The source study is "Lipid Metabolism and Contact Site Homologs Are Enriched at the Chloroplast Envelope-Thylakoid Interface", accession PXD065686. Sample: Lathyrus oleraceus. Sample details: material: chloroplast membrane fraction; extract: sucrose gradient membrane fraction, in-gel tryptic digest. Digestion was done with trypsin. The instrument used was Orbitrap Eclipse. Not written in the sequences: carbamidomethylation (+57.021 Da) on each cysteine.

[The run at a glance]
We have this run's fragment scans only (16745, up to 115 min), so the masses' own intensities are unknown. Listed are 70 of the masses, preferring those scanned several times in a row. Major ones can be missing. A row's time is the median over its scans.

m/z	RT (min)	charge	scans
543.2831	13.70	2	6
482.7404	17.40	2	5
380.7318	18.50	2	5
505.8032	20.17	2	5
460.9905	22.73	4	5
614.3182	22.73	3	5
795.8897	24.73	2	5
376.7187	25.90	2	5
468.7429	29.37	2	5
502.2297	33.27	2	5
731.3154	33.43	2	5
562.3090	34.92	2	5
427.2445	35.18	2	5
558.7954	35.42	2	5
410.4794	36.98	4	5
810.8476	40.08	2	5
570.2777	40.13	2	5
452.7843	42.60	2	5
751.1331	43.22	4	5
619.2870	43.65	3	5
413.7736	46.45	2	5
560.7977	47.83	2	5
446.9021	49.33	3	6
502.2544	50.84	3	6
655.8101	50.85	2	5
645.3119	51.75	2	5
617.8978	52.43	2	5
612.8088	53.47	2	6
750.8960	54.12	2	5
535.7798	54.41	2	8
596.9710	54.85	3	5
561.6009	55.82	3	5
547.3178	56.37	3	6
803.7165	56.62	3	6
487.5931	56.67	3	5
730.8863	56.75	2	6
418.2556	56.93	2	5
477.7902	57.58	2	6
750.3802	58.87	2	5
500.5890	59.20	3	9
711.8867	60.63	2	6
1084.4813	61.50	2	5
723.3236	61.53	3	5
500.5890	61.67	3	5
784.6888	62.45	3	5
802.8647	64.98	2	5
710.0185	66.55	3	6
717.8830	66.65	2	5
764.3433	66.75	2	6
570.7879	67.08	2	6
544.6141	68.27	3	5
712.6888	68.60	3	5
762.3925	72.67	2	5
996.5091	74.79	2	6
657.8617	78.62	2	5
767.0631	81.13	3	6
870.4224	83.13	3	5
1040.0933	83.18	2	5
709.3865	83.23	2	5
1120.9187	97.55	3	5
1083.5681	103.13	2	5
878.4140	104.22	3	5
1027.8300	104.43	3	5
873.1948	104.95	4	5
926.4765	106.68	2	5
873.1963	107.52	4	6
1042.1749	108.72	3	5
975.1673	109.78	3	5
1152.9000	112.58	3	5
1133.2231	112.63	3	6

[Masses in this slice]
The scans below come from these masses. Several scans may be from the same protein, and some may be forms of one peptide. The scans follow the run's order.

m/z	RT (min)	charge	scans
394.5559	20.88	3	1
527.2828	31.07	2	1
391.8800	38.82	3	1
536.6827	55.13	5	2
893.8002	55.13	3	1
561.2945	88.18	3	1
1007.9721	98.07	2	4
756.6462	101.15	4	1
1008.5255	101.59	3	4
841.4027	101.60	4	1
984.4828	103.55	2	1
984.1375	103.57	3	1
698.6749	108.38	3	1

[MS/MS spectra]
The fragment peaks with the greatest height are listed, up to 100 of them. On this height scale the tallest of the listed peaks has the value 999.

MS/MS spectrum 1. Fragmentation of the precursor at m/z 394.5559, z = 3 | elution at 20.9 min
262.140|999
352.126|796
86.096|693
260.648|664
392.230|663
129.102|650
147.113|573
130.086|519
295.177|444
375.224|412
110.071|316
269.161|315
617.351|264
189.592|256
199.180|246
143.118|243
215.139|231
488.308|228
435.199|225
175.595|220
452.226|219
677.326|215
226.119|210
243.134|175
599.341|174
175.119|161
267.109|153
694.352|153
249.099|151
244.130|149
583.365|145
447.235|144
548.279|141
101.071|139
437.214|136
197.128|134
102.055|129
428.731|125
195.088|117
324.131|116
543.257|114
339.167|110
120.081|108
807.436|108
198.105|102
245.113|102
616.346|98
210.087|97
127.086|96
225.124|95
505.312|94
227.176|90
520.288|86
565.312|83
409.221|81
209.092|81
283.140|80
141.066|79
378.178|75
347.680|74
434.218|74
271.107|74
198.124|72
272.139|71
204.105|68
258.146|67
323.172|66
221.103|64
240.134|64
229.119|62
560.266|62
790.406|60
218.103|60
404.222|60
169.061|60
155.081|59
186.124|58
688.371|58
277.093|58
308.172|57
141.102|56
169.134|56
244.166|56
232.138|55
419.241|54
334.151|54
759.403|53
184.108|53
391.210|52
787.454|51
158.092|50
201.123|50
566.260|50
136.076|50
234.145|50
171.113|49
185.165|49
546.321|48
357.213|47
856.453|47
Plausible peptides: {"KEHGIELIDK": "99%"}
From: peptidylprolyl isomerase (KIW84_011487, A0A9D5BF26)
Fragment assignments:
262.140 y2
86.096 immonium L/I
129.102 y1-H2O
147.113 y1
130.086 y1-NH3
375.224 y3
110.071 immonium H
617.351 y5
189.592 b3-NH3++
199.180 int. LI-CO
143.118 int. GI-CO
215.139 int. IE-CO
488.308 y4
435.199 b4-NH3
452.226 b4
677.326 b6-NH3
243.134 int. IE
599.341 y5-H2O
267.109 int. EH
694.352 b6
249.099 int. EH-H2O
244.130 y2-H2O
548.279 b5-NH3
437.214 int. EHGI
102.055 immonium E
195.088 int. HG
324.131 int. EHG
339.167 b6-NH3++
807.436 b7
198.105 b3++
245.113 y2-NH3
225.124 int. IE-H2O
227.176 int. LI
565.312 b5
378.178 b3-NH3
347.680 b6++
434.218 b4-H2O
258.146 b2
240.134 b2-H2O
229.119 int. ID
790.406 b7-NH3
218.103 b4-NH3++
404.222 b7++
308.172 int. HGI
787.454 y7
201.123 int. ID-CO
171.113 int. GI
357.213 y3-H2O

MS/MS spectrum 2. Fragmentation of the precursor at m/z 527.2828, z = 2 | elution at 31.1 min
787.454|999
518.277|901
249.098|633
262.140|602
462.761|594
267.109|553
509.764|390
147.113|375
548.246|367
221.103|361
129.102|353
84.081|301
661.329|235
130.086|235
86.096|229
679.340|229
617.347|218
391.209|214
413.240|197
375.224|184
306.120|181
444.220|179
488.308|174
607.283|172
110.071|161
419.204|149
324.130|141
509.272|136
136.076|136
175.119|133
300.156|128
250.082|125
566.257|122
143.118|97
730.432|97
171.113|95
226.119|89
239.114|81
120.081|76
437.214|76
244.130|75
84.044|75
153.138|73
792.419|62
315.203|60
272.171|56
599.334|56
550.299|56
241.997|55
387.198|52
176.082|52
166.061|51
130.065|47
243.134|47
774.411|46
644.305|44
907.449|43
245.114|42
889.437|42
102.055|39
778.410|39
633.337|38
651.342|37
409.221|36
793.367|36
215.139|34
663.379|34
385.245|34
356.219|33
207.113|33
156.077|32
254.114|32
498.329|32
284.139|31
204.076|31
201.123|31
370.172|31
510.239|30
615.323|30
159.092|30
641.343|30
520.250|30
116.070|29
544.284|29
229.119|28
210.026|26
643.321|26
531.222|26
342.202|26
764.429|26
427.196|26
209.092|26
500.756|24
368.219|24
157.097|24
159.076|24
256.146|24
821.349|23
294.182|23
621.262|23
Against scan 1, the neutral mass is about 128.09 Da lighter. Shared peaks include scan 1's y1, y2, y3, y4, y5 and y7. Moved by the same mass: that scan's b4 to 324.130 (b3 here), b5 to 437.214 (b4 here), b6 to 566.257 (b5 here), b7 to 679.340 (b6 here).
Plausible peptides: {"EHGIELIDK": "99%"}
From: peptidylprolyl isomerase (KIW84_011487, A0A9D5BF26)
Fragment assignments:
787.454 y7
518.277 precursor-H2O++
249.098 b2-H2O
262.140 y2
462.761 y8++
267.109 b2
147.113 y1
548.246 b5-H2O
129.102 y1-H2O
84.081 immonium K-NH3
661.329 b6-H2O
130.086 y1-NH3
86.096 immonium L/I
679.340 b6
617.347 y5
413.240 int. GIEL
375.224 y3
306.120 b3-H2O
488.308 y4
110.071 immonium H
419.204 b4-H2O
324.130 b3
300.156 int. GIE
566.257 b5
143.118 int. GI-CO
730.432 y6
171.113 int. GI
239.114 a2
437.214 b4
244.130 y2-H2O
84.044 immonium E-H2O
792.419 b7
599.334 y5-H2O
243.134 int. IE
774.411 b7-H2O
907.449 b8
245.114 y2-NH3
889.437 b8-H2O
102.055 a1
651.342 a6
409.221 a4
215.139 int. IE-CO
356.219 int. IEL
201.123 int. ID-CO
229.119 int. ID
342.202 int. LID
764.429 a7

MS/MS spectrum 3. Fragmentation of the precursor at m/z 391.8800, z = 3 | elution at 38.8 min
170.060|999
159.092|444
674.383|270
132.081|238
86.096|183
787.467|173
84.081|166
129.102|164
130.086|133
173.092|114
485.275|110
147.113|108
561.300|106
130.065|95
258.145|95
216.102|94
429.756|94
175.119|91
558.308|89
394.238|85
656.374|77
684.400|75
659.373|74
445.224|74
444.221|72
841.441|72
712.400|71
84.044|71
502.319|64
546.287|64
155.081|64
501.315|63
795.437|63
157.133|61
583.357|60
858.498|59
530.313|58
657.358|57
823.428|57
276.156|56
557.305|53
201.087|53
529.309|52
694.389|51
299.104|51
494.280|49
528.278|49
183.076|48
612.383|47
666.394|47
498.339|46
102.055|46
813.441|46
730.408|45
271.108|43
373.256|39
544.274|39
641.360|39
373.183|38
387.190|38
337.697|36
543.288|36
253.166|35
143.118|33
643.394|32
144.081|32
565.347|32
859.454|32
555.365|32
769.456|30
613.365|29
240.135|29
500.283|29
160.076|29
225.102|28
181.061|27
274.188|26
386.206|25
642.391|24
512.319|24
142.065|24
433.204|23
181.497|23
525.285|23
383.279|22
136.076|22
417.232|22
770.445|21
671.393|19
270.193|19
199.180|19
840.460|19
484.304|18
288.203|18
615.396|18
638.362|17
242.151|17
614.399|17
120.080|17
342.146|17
Plausible peptides: {"WEALLREEK": "99%"}
From: Rhodanese-like domain-containing protein 11 (KIW84_053472, A0A9D4WSS5)
Fragment assignments:
159.092 immonium W
674.383 y5
86.096 immonium L/I
787.467 y6
84.081 immonium K-NH3
129.102 y1-H2O
130.086 y1-NH3
485.275 y8-H2O++
147.113 y1
561.300 y4
258.145 y2-H2O
429.756 y7++
394.238 y6++
656.374 y5-H2O
84.044 immonium E-H2O
858.498 y7
657.358 y5-NH3
276.156 y2
494.280 y8++
528.278 int. LREE
102.055 immonium E
544.274 y4-NH3
387.190 y3-H2O
337.697 y5++
543.288 y4-H2O
769.456 y6-H2O
386.206 precursor-NH3+++
512.319 int. LLRE
383.279 int. LLR
770.445 y6-NH3

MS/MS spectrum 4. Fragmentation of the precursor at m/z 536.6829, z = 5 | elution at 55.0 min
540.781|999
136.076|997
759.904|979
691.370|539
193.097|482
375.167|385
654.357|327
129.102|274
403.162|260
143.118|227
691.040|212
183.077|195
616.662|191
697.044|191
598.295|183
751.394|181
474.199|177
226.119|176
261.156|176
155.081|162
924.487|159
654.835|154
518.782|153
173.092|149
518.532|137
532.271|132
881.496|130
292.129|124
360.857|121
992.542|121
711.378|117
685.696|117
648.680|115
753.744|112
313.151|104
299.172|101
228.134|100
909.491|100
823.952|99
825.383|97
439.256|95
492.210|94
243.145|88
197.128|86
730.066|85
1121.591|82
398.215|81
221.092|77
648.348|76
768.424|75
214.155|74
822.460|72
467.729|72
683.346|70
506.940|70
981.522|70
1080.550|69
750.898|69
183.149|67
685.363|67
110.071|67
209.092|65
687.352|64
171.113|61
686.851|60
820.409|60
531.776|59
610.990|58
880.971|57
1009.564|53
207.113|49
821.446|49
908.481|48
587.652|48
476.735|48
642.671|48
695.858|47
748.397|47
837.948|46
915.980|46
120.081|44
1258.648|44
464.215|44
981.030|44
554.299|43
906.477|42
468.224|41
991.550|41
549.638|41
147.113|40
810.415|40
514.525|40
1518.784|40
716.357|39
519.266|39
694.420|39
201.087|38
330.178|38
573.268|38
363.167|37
Plausible peptides: {"EAGYAVQLSNKPLLDVRPSNEHNK": "99%"}
From: Rhodanese-like domain-containing protein 11 (KIW84_053472, A0A9D4WSS5)
Fragment assignments:
540.781 y9++
136.076 immonium Y
759.904 y13++
193.097 int. GY-CO
654.357 y17+++
129.102 y1-H2O
403.162 b4-H2O
143.118 int. AV-CO
183.077 b2-H2O
616.662 y16+++
697.044 y18+++
598.295 y10++
751.394 y13-NH3++
474.199 b5-H2O
261.156 y2
924.487 y16++
654.835 y11++
173.092 a2
532.271 y9-NH3++
292.129 int. AGY
360.857 y9+++
711.378 y12++
753.744 y20+++
299.172 int. AVQ
228.134 int. VQ
823.952 y14++
825.383 y7
439.256 int. PLLD
492.210 b5
243.145 y2-H2O
730.066 y19+++
1121.591 y20-NH3++
398.215 y3
221.092 int. GY
506.940 y13+++
1080.550 y9
750.898 y13-H2O++
110.071 immonium H
171.113 int. AV
531.776 y9-H2O++
880.971 y15++
587.652 y15+++
915.980 y16-NH3++
1258.648 b12
464.215 a5
981.030 y17++
549.638 y14+++
147.113 y1
694.420 int. PLLDVR
201.087 b2
330.178 int. SNK
573.268 b6-H2O
363.167 int. AGYA

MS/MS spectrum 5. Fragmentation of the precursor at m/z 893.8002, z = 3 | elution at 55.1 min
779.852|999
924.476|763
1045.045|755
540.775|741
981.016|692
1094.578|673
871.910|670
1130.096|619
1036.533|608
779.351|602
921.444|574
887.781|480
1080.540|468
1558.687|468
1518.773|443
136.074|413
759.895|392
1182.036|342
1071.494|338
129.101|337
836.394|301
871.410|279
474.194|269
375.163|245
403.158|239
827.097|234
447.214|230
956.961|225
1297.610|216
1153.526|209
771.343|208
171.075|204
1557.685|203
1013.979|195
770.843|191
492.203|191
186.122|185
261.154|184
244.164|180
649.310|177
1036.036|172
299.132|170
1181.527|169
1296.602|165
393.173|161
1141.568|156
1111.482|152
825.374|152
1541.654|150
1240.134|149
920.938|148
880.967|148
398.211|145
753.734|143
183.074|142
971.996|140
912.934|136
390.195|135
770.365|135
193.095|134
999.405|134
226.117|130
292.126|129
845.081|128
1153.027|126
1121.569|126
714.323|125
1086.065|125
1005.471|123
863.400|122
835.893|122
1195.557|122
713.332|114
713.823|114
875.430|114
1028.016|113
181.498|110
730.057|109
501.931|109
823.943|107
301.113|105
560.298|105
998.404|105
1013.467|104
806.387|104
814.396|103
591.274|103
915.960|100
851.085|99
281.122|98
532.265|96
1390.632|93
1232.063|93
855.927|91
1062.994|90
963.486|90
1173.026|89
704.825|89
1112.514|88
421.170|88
Same neutral mass as scan 4, in a different charge state and at about the same time. Shared peaks include that scan's y7, y9, y9++, y13++, y14++, y15++, y16++ and y17++.
Plausible peptides: {"EAGYAVQLSNKPLLDVRPSNEHNK": "99%"}
From: Rhodanese-like domain-containing protein 11 (KIW84_053472, A0A9D4WSS5)
Fragment assignments:
924.476 y16++
1045.045 y18++
540.775 y9++
981.016 y17++
1094.578 y19++
1130.096 y20++
1036.533 y18-NH3++
887.781 precursor-H2O+++
1080.540 y9
1518.773 y13
136.074 immonium Y
759.895 y13++
129.101 y1-H2O
474.194 b5-H2O
403.158 b4-H2O
827.097 y22+++
492.203 b5
261.154 y2
1036.036 y18-H2O++
299.132 int. PSN
393.173 a4
1141.568 b21++
825.374 y7
1240.134 y22++
880.967 y15++
398.211 y3
183.074 b2-H2O
971.996 y17-H2O++
292.126 int. AGY
1121.569 y20-NH3++
1086.065 y19-NH3++
1195.557 y10
823.943 y14++
814.396 b8-H2O
591.274 b6
915.960 y16-NH3++
281.122 int. PSN-H2O
532.265 y9-NH3++
421.170 b4

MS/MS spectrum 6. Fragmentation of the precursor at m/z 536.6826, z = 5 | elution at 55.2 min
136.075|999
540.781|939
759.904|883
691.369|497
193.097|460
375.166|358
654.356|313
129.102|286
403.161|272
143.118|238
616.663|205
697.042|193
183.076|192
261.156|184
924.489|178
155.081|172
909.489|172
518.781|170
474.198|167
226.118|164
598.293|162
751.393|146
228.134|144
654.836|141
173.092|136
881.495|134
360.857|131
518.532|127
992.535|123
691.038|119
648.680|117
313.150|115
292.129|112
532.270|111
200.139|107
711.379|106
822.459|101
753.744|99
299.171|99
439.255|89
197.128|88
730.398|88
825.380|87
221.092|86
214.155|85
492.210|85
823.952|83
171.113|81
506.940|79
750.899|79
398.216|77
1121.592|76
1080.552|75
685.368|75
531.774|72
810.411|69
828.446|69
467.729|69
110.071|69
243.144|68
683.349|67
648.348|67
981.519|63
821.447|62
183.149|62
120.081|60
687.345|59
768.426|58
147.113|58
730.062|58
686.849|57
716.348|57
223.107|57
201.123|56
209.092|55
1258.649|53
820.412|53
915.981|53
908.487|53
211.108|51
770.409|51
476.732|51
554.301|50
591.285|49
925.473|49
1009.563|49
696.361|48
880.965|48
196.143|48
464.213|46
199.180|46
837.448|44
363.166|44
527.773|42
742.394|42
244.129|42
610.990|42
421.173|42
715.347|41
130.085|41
The same precursor as scan 4 and at about the same time. The peaks in common include that scan's y14++, y15++, y16++, y16+++, y17+++, y18+++, y19+++ and y20+++.
Plausible peptides: {"EAGYAVQLSNKPLLDVRPSNEHNK": "99%"}
From: Rhodanese-like domain-containing protein 11 (KIW84_053472, A0A9D4WSS5)
Fragment assignments:
136.075 immonium Y
540.781 y9++
759.904 y13++
193.097 int. GY-CO
654.356 y17+++
129.102 y1-H2O
403.161 b4-H2O
143.118 int. AV-CO
616.663 y16+++
697.042 y18+++
183.076 b2-H2O
261.156 y2
924.489 y16++
474.198 b5-H2O
598.293 y10++
751.393 y13-NH3++
228.134 int. VQ
654.836 y11++
173.092 a2
360.857 y9+++
292.129 int. AGY
532.270 y9-NH3++
200.139 int. VQ-CO
711.379 y12++
753.744 y20+++
299.171 int. AVQ
439.255 int. PLLD
730.398 y19+++ 13C
825.380 y7
221.092 int. GY
492.210 b5
823.952 y14++
171.113 int. AV
506.940 y13+++
750.899 y13-H2O++
398.216 y3
1121.592 y20-NH3++
1080.552 y9
531.774 y9-H2O++
110.071 immonium H
243.144 y2-H2O
147.113 y1
730.062 y19+++
201.123 int. LS
1258.649 b12
915.981 y16-NH3++
880.965 y15++
464.213 a5
363.166 int. AGYA
244.129 y2-NH3
421.173 b4
130.085 y1-NH3

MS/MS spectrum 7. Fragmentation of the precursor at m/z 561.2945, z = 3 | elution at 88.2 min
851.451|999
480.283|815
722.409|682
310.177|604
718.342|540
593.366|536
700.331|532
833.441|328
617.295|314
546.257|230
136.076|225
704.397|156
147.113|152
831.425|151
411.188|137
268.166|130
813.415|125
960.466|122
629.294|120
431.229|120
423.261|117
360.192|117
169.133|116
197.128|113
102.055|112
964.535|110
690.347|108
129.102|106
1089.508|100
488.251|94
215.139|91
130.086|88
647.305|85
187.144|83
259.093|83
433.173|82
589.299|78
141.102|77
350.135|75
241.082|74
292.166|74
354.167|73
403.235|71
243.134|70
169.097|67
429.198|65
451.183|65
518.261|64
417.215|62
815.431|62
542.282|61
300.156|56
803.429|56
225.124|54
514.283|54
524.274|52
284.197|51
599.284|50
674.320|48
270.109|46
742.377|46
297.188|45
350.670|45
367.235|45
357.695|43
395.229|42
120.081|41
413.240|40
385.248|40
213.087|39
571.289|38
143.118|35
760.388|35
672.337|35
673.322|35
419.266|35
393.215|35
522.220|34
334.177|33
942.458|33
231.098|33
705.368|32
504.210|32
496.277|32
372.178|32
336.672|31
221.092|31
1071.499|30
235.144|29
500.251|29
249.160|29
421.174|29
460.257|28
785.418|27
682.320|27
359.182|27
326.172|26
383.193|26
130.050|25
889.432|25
Plausible peptides: {"APVYGETLEELGLYK": "98%"}
From: peptidylprolyl isomerase (KIW84_011487, A0A9D5BF26)
Fragment assignments:
851.451 y7
480.283 y4
722.409 y6
310.177 y2
718.342 b7
593.366 y5
700.331 b7-H2O
833.441 y7-H2O
617.295 b6
546.257 int. PVYGE
136.076 immonium Y
704.397 y6-H2O
147.113 y1
831.425 b8
268.166 b3
813.415 b8-H2O
960.466 b9
431.229 b4
423.261 y3
360.192 int. PVY
169.133 int. PV-CO
197.128 int. PV
102.055 immonium E
964.535 y8
690.347 a7
129.102 y1-H2O
1089.508 b10
488.251 b5
215.139 int. TL
130.086 y1-NH3
647.305 int. PVYGET
187.144 int. TL-CO
259.093 int. EE
589.299 y10-NH3++
141.102 a2
350.135 int. YGE
241.082 int. EE-H2O
292.166 y2-H2O
354.167 int. LEE-H2O
403.235 a4
243.134 int. LE
169.097 b2
429.198 int. EELG
451.183 int. YGET
417.215 int. PVYG
300.156 int. ELG
803.429 a8
225.124 int. LE-H2O
284.197 int. LGL
599.284 b6-H2O
297.188 y5++
413.240 int. ELGL
213.087 int. ET-H2O
334.177 int. GLY
942.458 b9-H2O
231.098 int. ET
372.178 int. LEE
221.092 int. YG
1071.499 b10-H2O
460.257 a5

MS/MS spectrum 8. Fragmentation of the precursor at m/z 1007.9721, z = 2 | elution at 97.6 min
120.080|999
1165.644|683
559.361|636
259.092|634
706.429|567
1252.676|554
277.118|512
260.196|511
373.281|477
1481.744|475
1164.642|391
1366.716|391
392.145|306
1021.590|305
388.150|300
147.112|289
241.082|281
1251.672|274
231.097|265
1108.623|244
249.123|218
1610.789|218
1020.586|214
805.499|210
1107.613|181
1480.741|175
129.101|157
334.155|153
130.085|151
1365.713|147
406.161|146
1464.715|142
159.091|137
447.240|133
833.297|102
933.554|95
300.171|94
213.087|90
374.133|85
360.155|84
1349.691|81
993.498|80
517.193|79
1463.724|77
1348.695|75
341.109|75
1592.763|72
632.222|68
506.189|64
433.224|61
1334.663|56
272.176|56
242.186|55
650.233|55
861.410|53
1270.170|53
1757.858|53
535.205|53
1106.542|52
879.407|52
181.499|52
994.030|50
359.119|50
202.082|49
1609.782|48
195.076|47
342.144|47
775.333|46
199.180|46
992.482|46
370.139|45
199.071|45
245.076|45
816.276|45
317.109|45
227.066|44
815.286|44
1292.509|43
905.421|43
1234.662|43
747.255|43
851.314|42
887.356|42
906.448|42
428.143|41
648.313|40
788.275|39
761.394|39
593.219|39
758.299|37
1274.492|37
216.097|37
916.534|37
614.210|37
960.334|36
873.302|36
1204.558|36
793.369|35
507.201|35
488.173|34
Plausible peptides: {"EEFEDNSGSSQVFWLLK": "99%"}
From: peptidylprolyl isomerase (KIW84_011487, A0A9D5BF26)
Fragment assignments:
120.080 immonium F
559.361 y4
259.092 b2
706.429 y5
277.118 int. EF
260.196 y2
373.281 y3
1164.642 y10
392.145 int. FED
388.150 b3-H2O
147.112 y1
241.082 b2-H2O
1251.672 y11
231.097 a2
1108.623 y9 13C
249.123 int. EF-CO
1020.586 y8
805.499 y6
1107.613 y9
1480.741 y13
129.101 y1-H2O
334.155 int. FW
130.085 y1-NH3
1365.713 y12
406.161 b3
159.091 immonium W
447.240 int. FWL
833.297 b7-H2O
933.554 y7
300.171 int. WL
374.133 int. DNSG
1349.691 y12-NH3 13C
517.193 b4-H2O
1463.724 y13-NH3
1348.695 y12-NH3
341.109 int. EDN-H2O
1592.763 y14-NH3
632.222 b5-H2O
506.189 int. FEDN
433.224 int. VFW
272.176 int. WL-CO
242.186 y2-H2O
650.233 b5
535.205 b4
359.119 int. EDN
202.082 int. NS
1609.782 y14
245.076 int. ED
317.109 int. DNS
227.066 int. ED-H2O
216.097 int. SQ
916.534 y7-NH3

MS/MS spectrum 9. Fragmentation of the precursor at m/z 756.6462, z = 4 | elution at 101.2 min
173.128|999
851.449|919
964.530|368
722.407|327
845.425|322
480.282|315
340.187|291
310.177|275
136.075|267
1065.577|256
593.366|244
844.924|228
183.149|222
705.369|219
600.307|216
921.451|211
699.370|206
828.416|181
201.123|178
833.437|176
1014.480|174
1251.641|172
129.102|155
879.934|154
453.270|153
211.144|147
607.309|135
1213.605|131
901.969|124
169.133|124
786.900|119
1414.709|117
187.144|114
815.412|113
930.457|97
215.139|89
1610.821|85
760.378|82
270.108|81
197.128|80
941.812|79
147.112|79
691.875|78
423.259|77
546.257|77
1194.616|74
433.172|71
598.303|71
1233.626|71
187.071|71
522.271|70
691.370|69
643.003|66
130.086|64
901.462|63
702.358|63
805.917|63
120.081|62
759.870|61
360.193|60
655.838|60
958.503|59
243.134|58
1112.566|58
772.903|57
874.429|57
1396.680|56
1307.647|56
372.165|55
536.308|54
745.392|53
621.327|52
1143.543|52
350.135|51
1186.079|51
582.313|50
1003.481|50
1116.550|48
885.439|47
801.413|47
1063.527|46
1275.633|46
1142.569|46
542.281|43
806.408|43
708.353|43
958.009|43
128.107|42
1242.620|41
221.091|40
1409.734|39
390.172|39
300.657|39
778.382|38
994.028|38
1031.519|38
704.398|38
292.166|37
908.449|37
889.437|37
Against scan 7, the neutral mass is about 1341.69 Da heavier. Shared peaks include scan 7's y1, y2, y3, y4, y5, y6, y7 and y8.
Plausible peptides: {"TVPLEIM(ox)VEGEKAPVYGETLEELGLYK": "99%"}
From: peptidylprolyl isomerase (KIW84_011487, A0A9D5BF26)
Fragment assignments:
173.128 a2
851.449 y7
964.530 y8
722.407 y6
480.282 y4
340.187 int. PLE
310.177 y2
136.075 immonium Y
1065.577 y9
593.366 y5
183.149 int. PL-CO
705.369 y6-NH3
600.307 int. PLEIM(ox)
699.370 int. PLEIM(ox)V
201.123 b2
833.437 y7-H2O
1251.641 y11
129.102 y1-H2O
453.270 int. PLEI
211.144 int. PL
169.133 int. VP-CO
1414.709 y12
187.144 int. TL-CO
215.139 int. TL
1610.821 y14
197.128 int. VP
941.812 y25+++
147.112 y1
423.259 y3
546.257 int. PVYGE
1194.616 y10
433.172 int. M(ox)VEG
1233.626 y11-H2O
187.071 int. EG
130.086 y1-NH3
805.917 y14++
360.193 int. IM(ox)V
243.134 int. LE
1112.566 y20++
1396.680 b13-NH3
350.135 int. YGE
1186.079 y21++
1142.569 b21-H2O++
1242.620 y22++
221.091 int. YG
704.398 y6-H2O
292.166 y2-H2O

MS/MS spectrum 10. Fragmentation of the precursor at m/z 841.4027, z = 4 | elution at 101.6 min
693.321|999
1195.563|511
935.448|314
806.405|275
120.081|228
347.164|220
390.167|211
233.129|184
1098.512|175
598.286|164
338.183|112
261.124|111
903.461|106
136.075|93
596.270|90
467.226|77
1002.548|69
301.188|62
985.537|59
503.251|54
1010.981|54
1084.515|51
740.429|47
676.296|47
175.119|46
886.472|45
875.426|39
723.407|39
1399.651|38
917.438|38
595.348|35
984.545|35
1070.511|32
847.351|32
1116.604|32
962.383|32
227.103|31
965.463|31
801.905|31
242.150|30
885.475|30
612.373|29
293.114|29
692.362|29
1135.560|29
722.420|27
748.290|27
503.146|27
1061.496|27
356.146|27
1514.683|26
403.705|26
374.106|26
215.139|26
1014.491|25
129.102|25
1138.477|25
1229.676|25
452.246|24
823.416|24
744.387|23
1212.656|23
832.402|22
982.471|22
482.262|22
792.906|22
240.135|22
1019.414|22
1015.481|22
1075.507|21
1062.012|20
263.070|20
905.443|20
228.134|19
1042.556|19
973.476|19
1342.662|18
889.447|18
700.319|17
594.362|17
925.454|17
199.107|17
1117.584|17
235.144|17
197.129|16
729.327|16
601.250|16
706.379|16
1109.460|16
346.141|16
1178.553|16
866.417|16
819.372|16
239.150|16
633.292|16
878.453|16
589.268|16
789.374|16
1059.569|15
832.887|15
Plausible peptides: {"QKELLQYVGGIEEDM(ox)VDGFPYELPEEYR": "99%"}
From: peptidylprolyl isomerase (KIW84_011487, A0A9D5BF26)
Fragment assignments:
693.321 y5
1195.563 y9
935.448 y7
806.405 y6
120.081 b2-H2O++
347.164 y5++
390.167 int. PYE
233.129 int. PY-CO
1098.512 y8
598.286 y9++
338.183 y2
261.124 int. PY
136.075 immonium Y
596.270 y4
467.226 y3
985.537 b8-NH3
503.251 int. PYEL
1010.981 b18++
1084.515 b19++
740.429 b6
676.296 y5-NH3
175.119 y1
886.472 b7-NH3
875.426 b15++
723.407 b6-NH3
1399.651 y11
917.438 y7-H2O
595.348 b5-NH3
984.545 b8-H2O
1116.604 b10
227.103 int. PE
801.905 b14++
242.150 int. LQ
885.475 b7-H2O
612.373 b5
293.114 int. YE
722.420 b6-H2O
356.146 int. PEE
1514.683 y12
403.705 y6++
452.246 b7++
744.387 b13++
1212.656 b11-NH3
982.471 b17++
482.262 b4-NH3
792.906 b14-H2O++
240.135 b2-NH3
1075.507 b19-H2O++
263.070 int. DM(ox)
228.134 int. GGI
1042.556 b9-NH3
594.362 b5-H2O
199.107 int. PE-CO
866.417 b15-H2O++
239.150 b2-H2O
789.374 y6-NH3

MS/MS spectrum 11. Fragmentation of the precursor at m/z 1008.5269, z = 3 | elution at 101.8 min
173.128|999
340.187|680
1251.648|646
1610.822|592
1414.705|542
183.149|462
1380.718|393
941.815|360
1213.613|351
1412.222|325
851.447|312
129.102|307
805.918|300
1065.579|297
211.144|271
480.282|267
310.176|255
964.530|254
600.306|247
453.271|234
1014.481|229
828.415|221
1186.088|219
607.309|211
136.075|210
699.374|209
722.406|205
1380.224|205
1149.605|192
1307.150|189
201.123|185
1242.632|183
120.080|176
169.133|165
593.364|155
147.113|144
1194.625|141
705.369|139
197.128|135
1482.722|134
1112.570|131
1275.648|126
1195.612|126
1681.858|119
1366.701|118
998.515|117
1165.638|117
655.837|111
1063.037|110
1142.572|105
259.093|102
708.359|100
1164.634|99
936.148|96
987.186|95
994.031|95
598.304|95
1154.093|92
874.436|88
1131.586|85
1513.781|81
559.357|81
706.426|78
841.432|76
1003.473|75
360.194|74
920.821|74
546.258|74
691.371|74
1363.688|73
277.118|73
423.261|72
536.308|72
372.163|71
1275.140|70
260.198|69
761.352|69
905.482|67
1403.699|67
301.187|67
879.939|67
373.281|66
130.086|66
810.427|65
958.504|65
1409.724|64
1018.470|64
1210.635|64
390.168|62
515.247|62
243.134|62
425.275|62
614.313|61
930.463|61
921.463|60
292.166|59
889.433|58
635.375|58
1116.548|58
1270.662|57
The same neutral mass as scan 9, at another charge. The peaks in common include that scan's y11, y12, y14, y14++, y20++, y21++, y22++ and y25+++.
Plausible peptides: {"TVPLEIM(ox)VEGEKAPVYGETLEELGLYK": "99%"}
From: peptidylprolyl isomerase (KIW84_011487, A0A9D5BF26)
Fragment assignments:
173.128 a2
340.187 int. PLE
1251.648 y11
1610.822 y14
1414.705 y12
183.149 int. PL-CO
1380.718 y25-CH4SO++ 13C
941.815 y25+++
1412.222 y25++
851.447 y7
129.102 y1-H2O
805.918 y14++
1065.579 y9
211.144 int. PL
480.282 y4
310.176 y2
964.530 y8
600.306 int. PLEIM(ox)
453.271 int. PLEI
1186.088 y21++
136.075 immonium Y
699.374 int. PLEIM(ox)V
722.406 y6
1380.224 y25-CH4SO++
1307.150 y23++
201.123 b2
1242.632 y22++
169.133 int. VP-CO
593.364 y5
147.113 y1
1194.625 y10
197.128 int. VP
1112.570 y20++
1681.858 y15
998.515 y18++
1063.037 y19++
1142.572 b21-H2O++
259.093 int. EE
987.186 precursor-CH4SO+++
1154.093 y21-CH4SO++
1513.781 y13
841.432 y15++
360.194 int. IM(ox)V
546.258 int. PVYGE
1363.688 y24++
423.261 y3
905.482 y16++
1403.699 y25-NH3++
130.086 y1-NH3
1210.635 y22-CH4SO++
390.168 int. EIM(ox)
243.134 int. LE
292.166 y2-H2O
635.375 b6-H2O

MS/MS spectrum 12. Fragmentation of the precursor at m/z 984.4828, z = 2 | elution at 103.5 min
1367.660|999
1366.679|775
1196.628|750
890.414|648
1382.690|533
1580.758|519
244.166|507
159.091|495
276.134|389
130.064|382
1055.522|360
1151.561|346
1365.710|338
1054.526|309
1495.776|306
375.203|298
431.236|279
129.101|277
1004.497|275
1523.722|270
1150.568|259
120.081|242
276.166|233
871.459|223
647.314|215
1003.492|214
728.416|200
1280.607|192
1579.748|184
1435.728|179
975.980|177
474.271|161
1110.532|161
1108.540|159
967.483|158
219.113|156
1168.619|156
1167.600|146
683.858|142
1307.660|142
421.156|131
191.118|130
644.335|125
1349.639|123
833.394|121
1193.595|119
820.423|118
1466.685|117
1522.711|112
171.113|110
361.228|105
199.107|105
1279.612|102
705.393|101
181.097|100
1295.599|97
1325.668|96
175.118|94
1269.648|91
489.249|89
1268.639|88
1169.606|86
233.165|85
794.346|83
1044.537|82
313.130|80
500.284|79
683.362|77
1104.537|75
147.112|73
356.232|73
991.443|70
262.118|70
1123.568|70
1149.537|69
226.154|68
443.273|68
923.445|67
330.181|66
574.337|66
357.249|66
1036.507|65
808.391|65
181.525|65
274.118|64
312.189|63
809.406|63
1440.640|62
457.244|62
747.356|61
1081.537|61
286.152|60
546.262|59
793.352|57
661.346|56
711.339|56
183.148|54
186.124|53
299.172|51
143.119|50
Plausible peptides: {"FAGIGGVSEFLGWTDQQR": "99%"}
From: Rhodanese-like domain-containing protein 11 (KIW84_053472, A0A9D4WSS5)
Fragment assignments:
890.414 y7
159.091 immonium W
276.134 b3
431.236 y3
1150.568 y9
120.081 immonium F
647.314 y5
1003.492 y8
1579.748 y14
975.980 precursor-NH3++
219.113 b2
191.118 a2
833.394 y6
1522.711 y13
1279.612 y10
175.118 y1
286.152 y2-NH3
546.262 y4
299.172 int. AGIG
Probably co-isolated: KVTNFAM(ox)GGWWSGM(ox)PTLSFDNSFLPK (3+), giving y1 147.112, y2 244.166, y3 357.249, y6 705.393, y7 820.423, y8 967.483, y9 1054.526, y10 1167.600, y12 1365.710

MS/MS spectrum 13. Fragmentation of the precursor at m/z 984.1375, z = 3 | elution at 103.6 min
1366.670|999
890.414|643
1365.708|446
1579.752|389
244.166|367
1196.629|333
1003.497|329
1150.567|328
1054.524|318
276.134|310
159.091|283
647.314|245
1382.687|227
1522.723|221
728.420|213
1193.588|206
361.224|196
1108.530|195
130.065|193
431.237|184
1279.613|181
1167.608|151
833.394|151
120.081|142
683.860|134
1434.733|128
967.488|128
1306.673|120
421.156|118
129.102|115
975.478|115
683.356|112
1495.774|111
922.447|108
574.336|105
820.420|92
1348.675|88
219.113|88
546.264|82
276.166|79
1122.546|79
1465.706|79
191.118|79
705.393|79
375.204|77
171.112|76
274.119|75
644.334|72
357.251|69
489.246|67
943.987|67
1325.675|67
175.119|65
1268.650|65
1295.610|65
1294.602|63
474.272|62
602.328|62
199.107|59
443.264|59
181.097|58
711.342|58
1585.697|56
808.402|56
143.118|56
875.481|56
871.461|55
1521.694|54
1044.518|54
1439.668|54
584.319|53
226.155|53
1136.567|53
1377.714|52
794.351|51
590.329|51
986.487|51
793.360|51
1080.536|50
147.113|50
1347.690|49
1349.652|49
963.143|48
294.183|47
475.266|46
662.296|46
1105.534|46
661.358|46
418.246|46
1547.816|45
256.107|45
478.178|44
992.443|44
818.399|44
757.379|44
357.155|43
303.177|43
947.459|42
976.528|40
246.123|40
Plausible peptides: {"KVTNFAM(ox)GGWWSGM(ox)PTLSFDNSFLPK": "99%"}
From: Rhodanese-like domain-containing protein 11 (KIW84_053472, A0A9D4WSS5)
Fragment assignments:
1365.708 y12
244.166 y2
1150.567 y10-NH3
1054.524 y9
159.091 immonium W
1108.530 b10
1167.608 y10
120.081 immonium F
683.860 y12++ 13C
967.488 y8
129.102 y1-H2O
683.356 y12++
922.447 b9
820.420 y7
1348.675 y12-NH3
705.393 y6
644.334 b6-NH3
357.251 y3
1268.650 y11
1295.610 b11 13C
1294.602 b11
443.264 b4
1585.697 b14
808.402 b7
1521.694 b14-CH4SO
226.155 y2-H2O
590.329 b5
793.360 b14++
1080.536 a10
147.113 y1
1347.690 y12-H2O
661.358 b6
478.178 int. WSGM(ox)
Probably co-isolated: FAGIGGVSEFLGWTDQQR (2+), giving y1 175.119, b2 219.113, b3 276.134, y2 303.177, y3 431.237, y4 546.264, b7 602.328, y5 647.314, b9 818.399, y6 833.394, y7 890.414, y8 1003.497, y10 1279.613, y12 1465.706, y13 1522.723, y14 1579.752

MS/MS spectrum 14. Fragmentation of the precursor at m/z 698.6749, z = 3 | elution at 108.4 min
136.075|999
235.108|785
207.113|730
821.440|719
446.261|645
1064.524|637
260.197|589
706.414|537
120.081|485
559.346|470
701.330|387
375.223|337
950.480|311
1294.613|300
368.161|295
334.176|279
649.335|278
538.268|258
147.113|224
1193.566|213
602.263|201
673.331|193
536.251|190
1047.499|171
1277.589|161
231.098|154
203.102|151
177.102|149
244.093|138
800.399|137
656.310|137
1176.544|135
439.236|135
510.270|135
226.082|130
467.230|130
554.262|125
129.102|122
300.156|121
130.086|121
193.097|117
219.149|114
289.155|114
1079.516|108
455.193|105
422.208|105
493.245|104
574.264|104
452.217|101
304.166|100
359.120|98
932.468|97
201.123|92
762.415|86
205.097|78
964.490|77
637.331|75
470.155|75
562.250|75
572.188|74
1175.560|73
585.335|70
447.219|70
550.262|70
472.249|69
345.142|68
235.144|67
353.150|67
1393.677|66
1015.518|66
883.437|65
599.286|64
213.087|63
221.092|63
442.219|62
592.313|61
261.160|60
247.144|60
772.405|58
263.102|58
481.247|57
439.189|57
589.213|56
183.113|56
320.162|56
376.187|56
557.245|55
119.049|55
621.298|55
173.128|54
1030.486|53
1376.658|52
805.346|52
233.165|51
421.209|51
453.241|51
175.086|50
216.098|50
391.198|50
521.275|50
Plausible peptides: {"YAVFGYVTENEDFLADLK": "99%"}
From: peptidylprolyl isomerase (KIW84_011487, A0A9D5BF26)
Fragment assignments:
136.075 immonium Y
235.108 b2
207.113 a2
821.440 y7
446.261 y4
1064.524 y9
260.197 y2
706.414 y6
120.081 immonium F
559.346 y5
701.330 b6
375.223 y3
950.480 y8
1294.613 y11
368.161 int. FGY
334.176 b3
538.268 b5
147.113 y1
1193.566 y10
673.331 a6
1047.499 y9-NH3
1277.589 y11-NH3
231.098 int. TE
203.102 int. TE-CO
177.102 int. FG-CO
244.093 int. EN
800.399 b7
1176.544 y10-NH3
510.270 a5
226.082 int. EN-H2O
467.230 y8-NH3++
129.102 y1-H2O
300.156 int. LAD
130.086 y1-NH3
193.097 int. GY-CO
219.149 int. VF-CO
304.166 int. VFG
359.120 int. NED
932.468 y8-H2O
201.123 int. VT
205.097 int. FG
1175.560 y10-H2O
345.142 int. TEN
1393.677 y12
883.437 b8-H2O
213.087 int. TE-H2O
221.092 int. GY
261.160 int. FL
247.144 int. VF
772.405 a7
263.102 int. DF
481.247 b4
183.113 int. VT-H2O
320.162 int. GYV
376.187 int. DFL
173.128 int. VT-CO
1030.486 b9
1376.658 y12-NH3
233.165 int. FL-CO
421.209 int. GYVT
216.098 int. EN-CO

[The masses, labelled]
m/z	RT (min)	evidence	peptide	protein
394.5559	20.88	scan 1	KEHGIELIDK	peptidylprolyl isomerase (A0A9D5BF26)
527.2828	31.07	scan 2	EHGIELIDK	peptidylprolyl isomerase (A0A9D5BF26)
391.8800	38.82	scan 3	WEALLREEK	Rhodanese-like domain-containing protein 11 (A0A9D4WSS5)
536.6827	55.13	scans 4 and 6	EAGYAVQLSNKPLLDVRPSNEHNK	Rhodanese-like domain-containing protein 11 (A0A9D4WSS5)
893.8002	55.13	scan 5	EAGYAVQLSNKPLLDVRPSNEHNK	Rhodanese-like domain-containing protein 11 (A0A9D4WSS5)
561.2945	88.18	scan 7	APVYGETLEELGLYK	peptidylprolyl isomerase (A0A9D5BF26)
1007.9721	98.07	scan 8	EEFEDNSGSSQVFWLLK	peptidylprolyl isomerase (A0A9D5BF26)
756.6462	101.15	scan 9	TVPLEIM(ox)VEGEKAPVYGETLEELGLYK	peptidylprolyl isomerase (A0A9D5BF26)
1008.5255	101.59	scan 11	TVPLEIM(ox)VEGEKAPVYGETLEELGLYK	peptidylprolyl isomerase (A0A9D5BF26)
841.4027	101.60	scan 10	QKELLQYVGGIEEDM(ox)VDGFPYELPEEYR	peptidylprolyl isomerase (A0A9D5BF26)
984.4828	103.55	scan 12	FAGIGGVSEFLGWTDQQR	Rhodanese-like domain-containing protein 11 (A0A9D4WSS5)
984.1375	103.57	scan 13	KVTNFAM(ox)GGWWSGM(ox)PTLSFDNSFLPK	Rhodanese-like domain-containing protein 11 (A0A9D4WSS5)
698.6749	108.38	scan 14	YAVFGYVTENEDFLADLK	peptidylprolyl isomerase (A0A9D5BF26)

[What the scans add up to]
- Scans 1, 2, 7, 8, 9, 10, 11 and 14: 7 peptides of peptidylprolyl isomerase (KIW84_011487, A0A9D5BF26). These scans cover residues 186-195, 219-246, 334-360, 378-394 and 410-427 of its 453 residues.
- Scans 3, 4, 5, 6, 12 and 13: 4 peptides of Rhodanese-like domain-containing protein 11 (KIW84_053472, A0A9D4WSS5). These scans cover residues 77-85, 93-116, 142-167 and 228-245 of its 290 residues.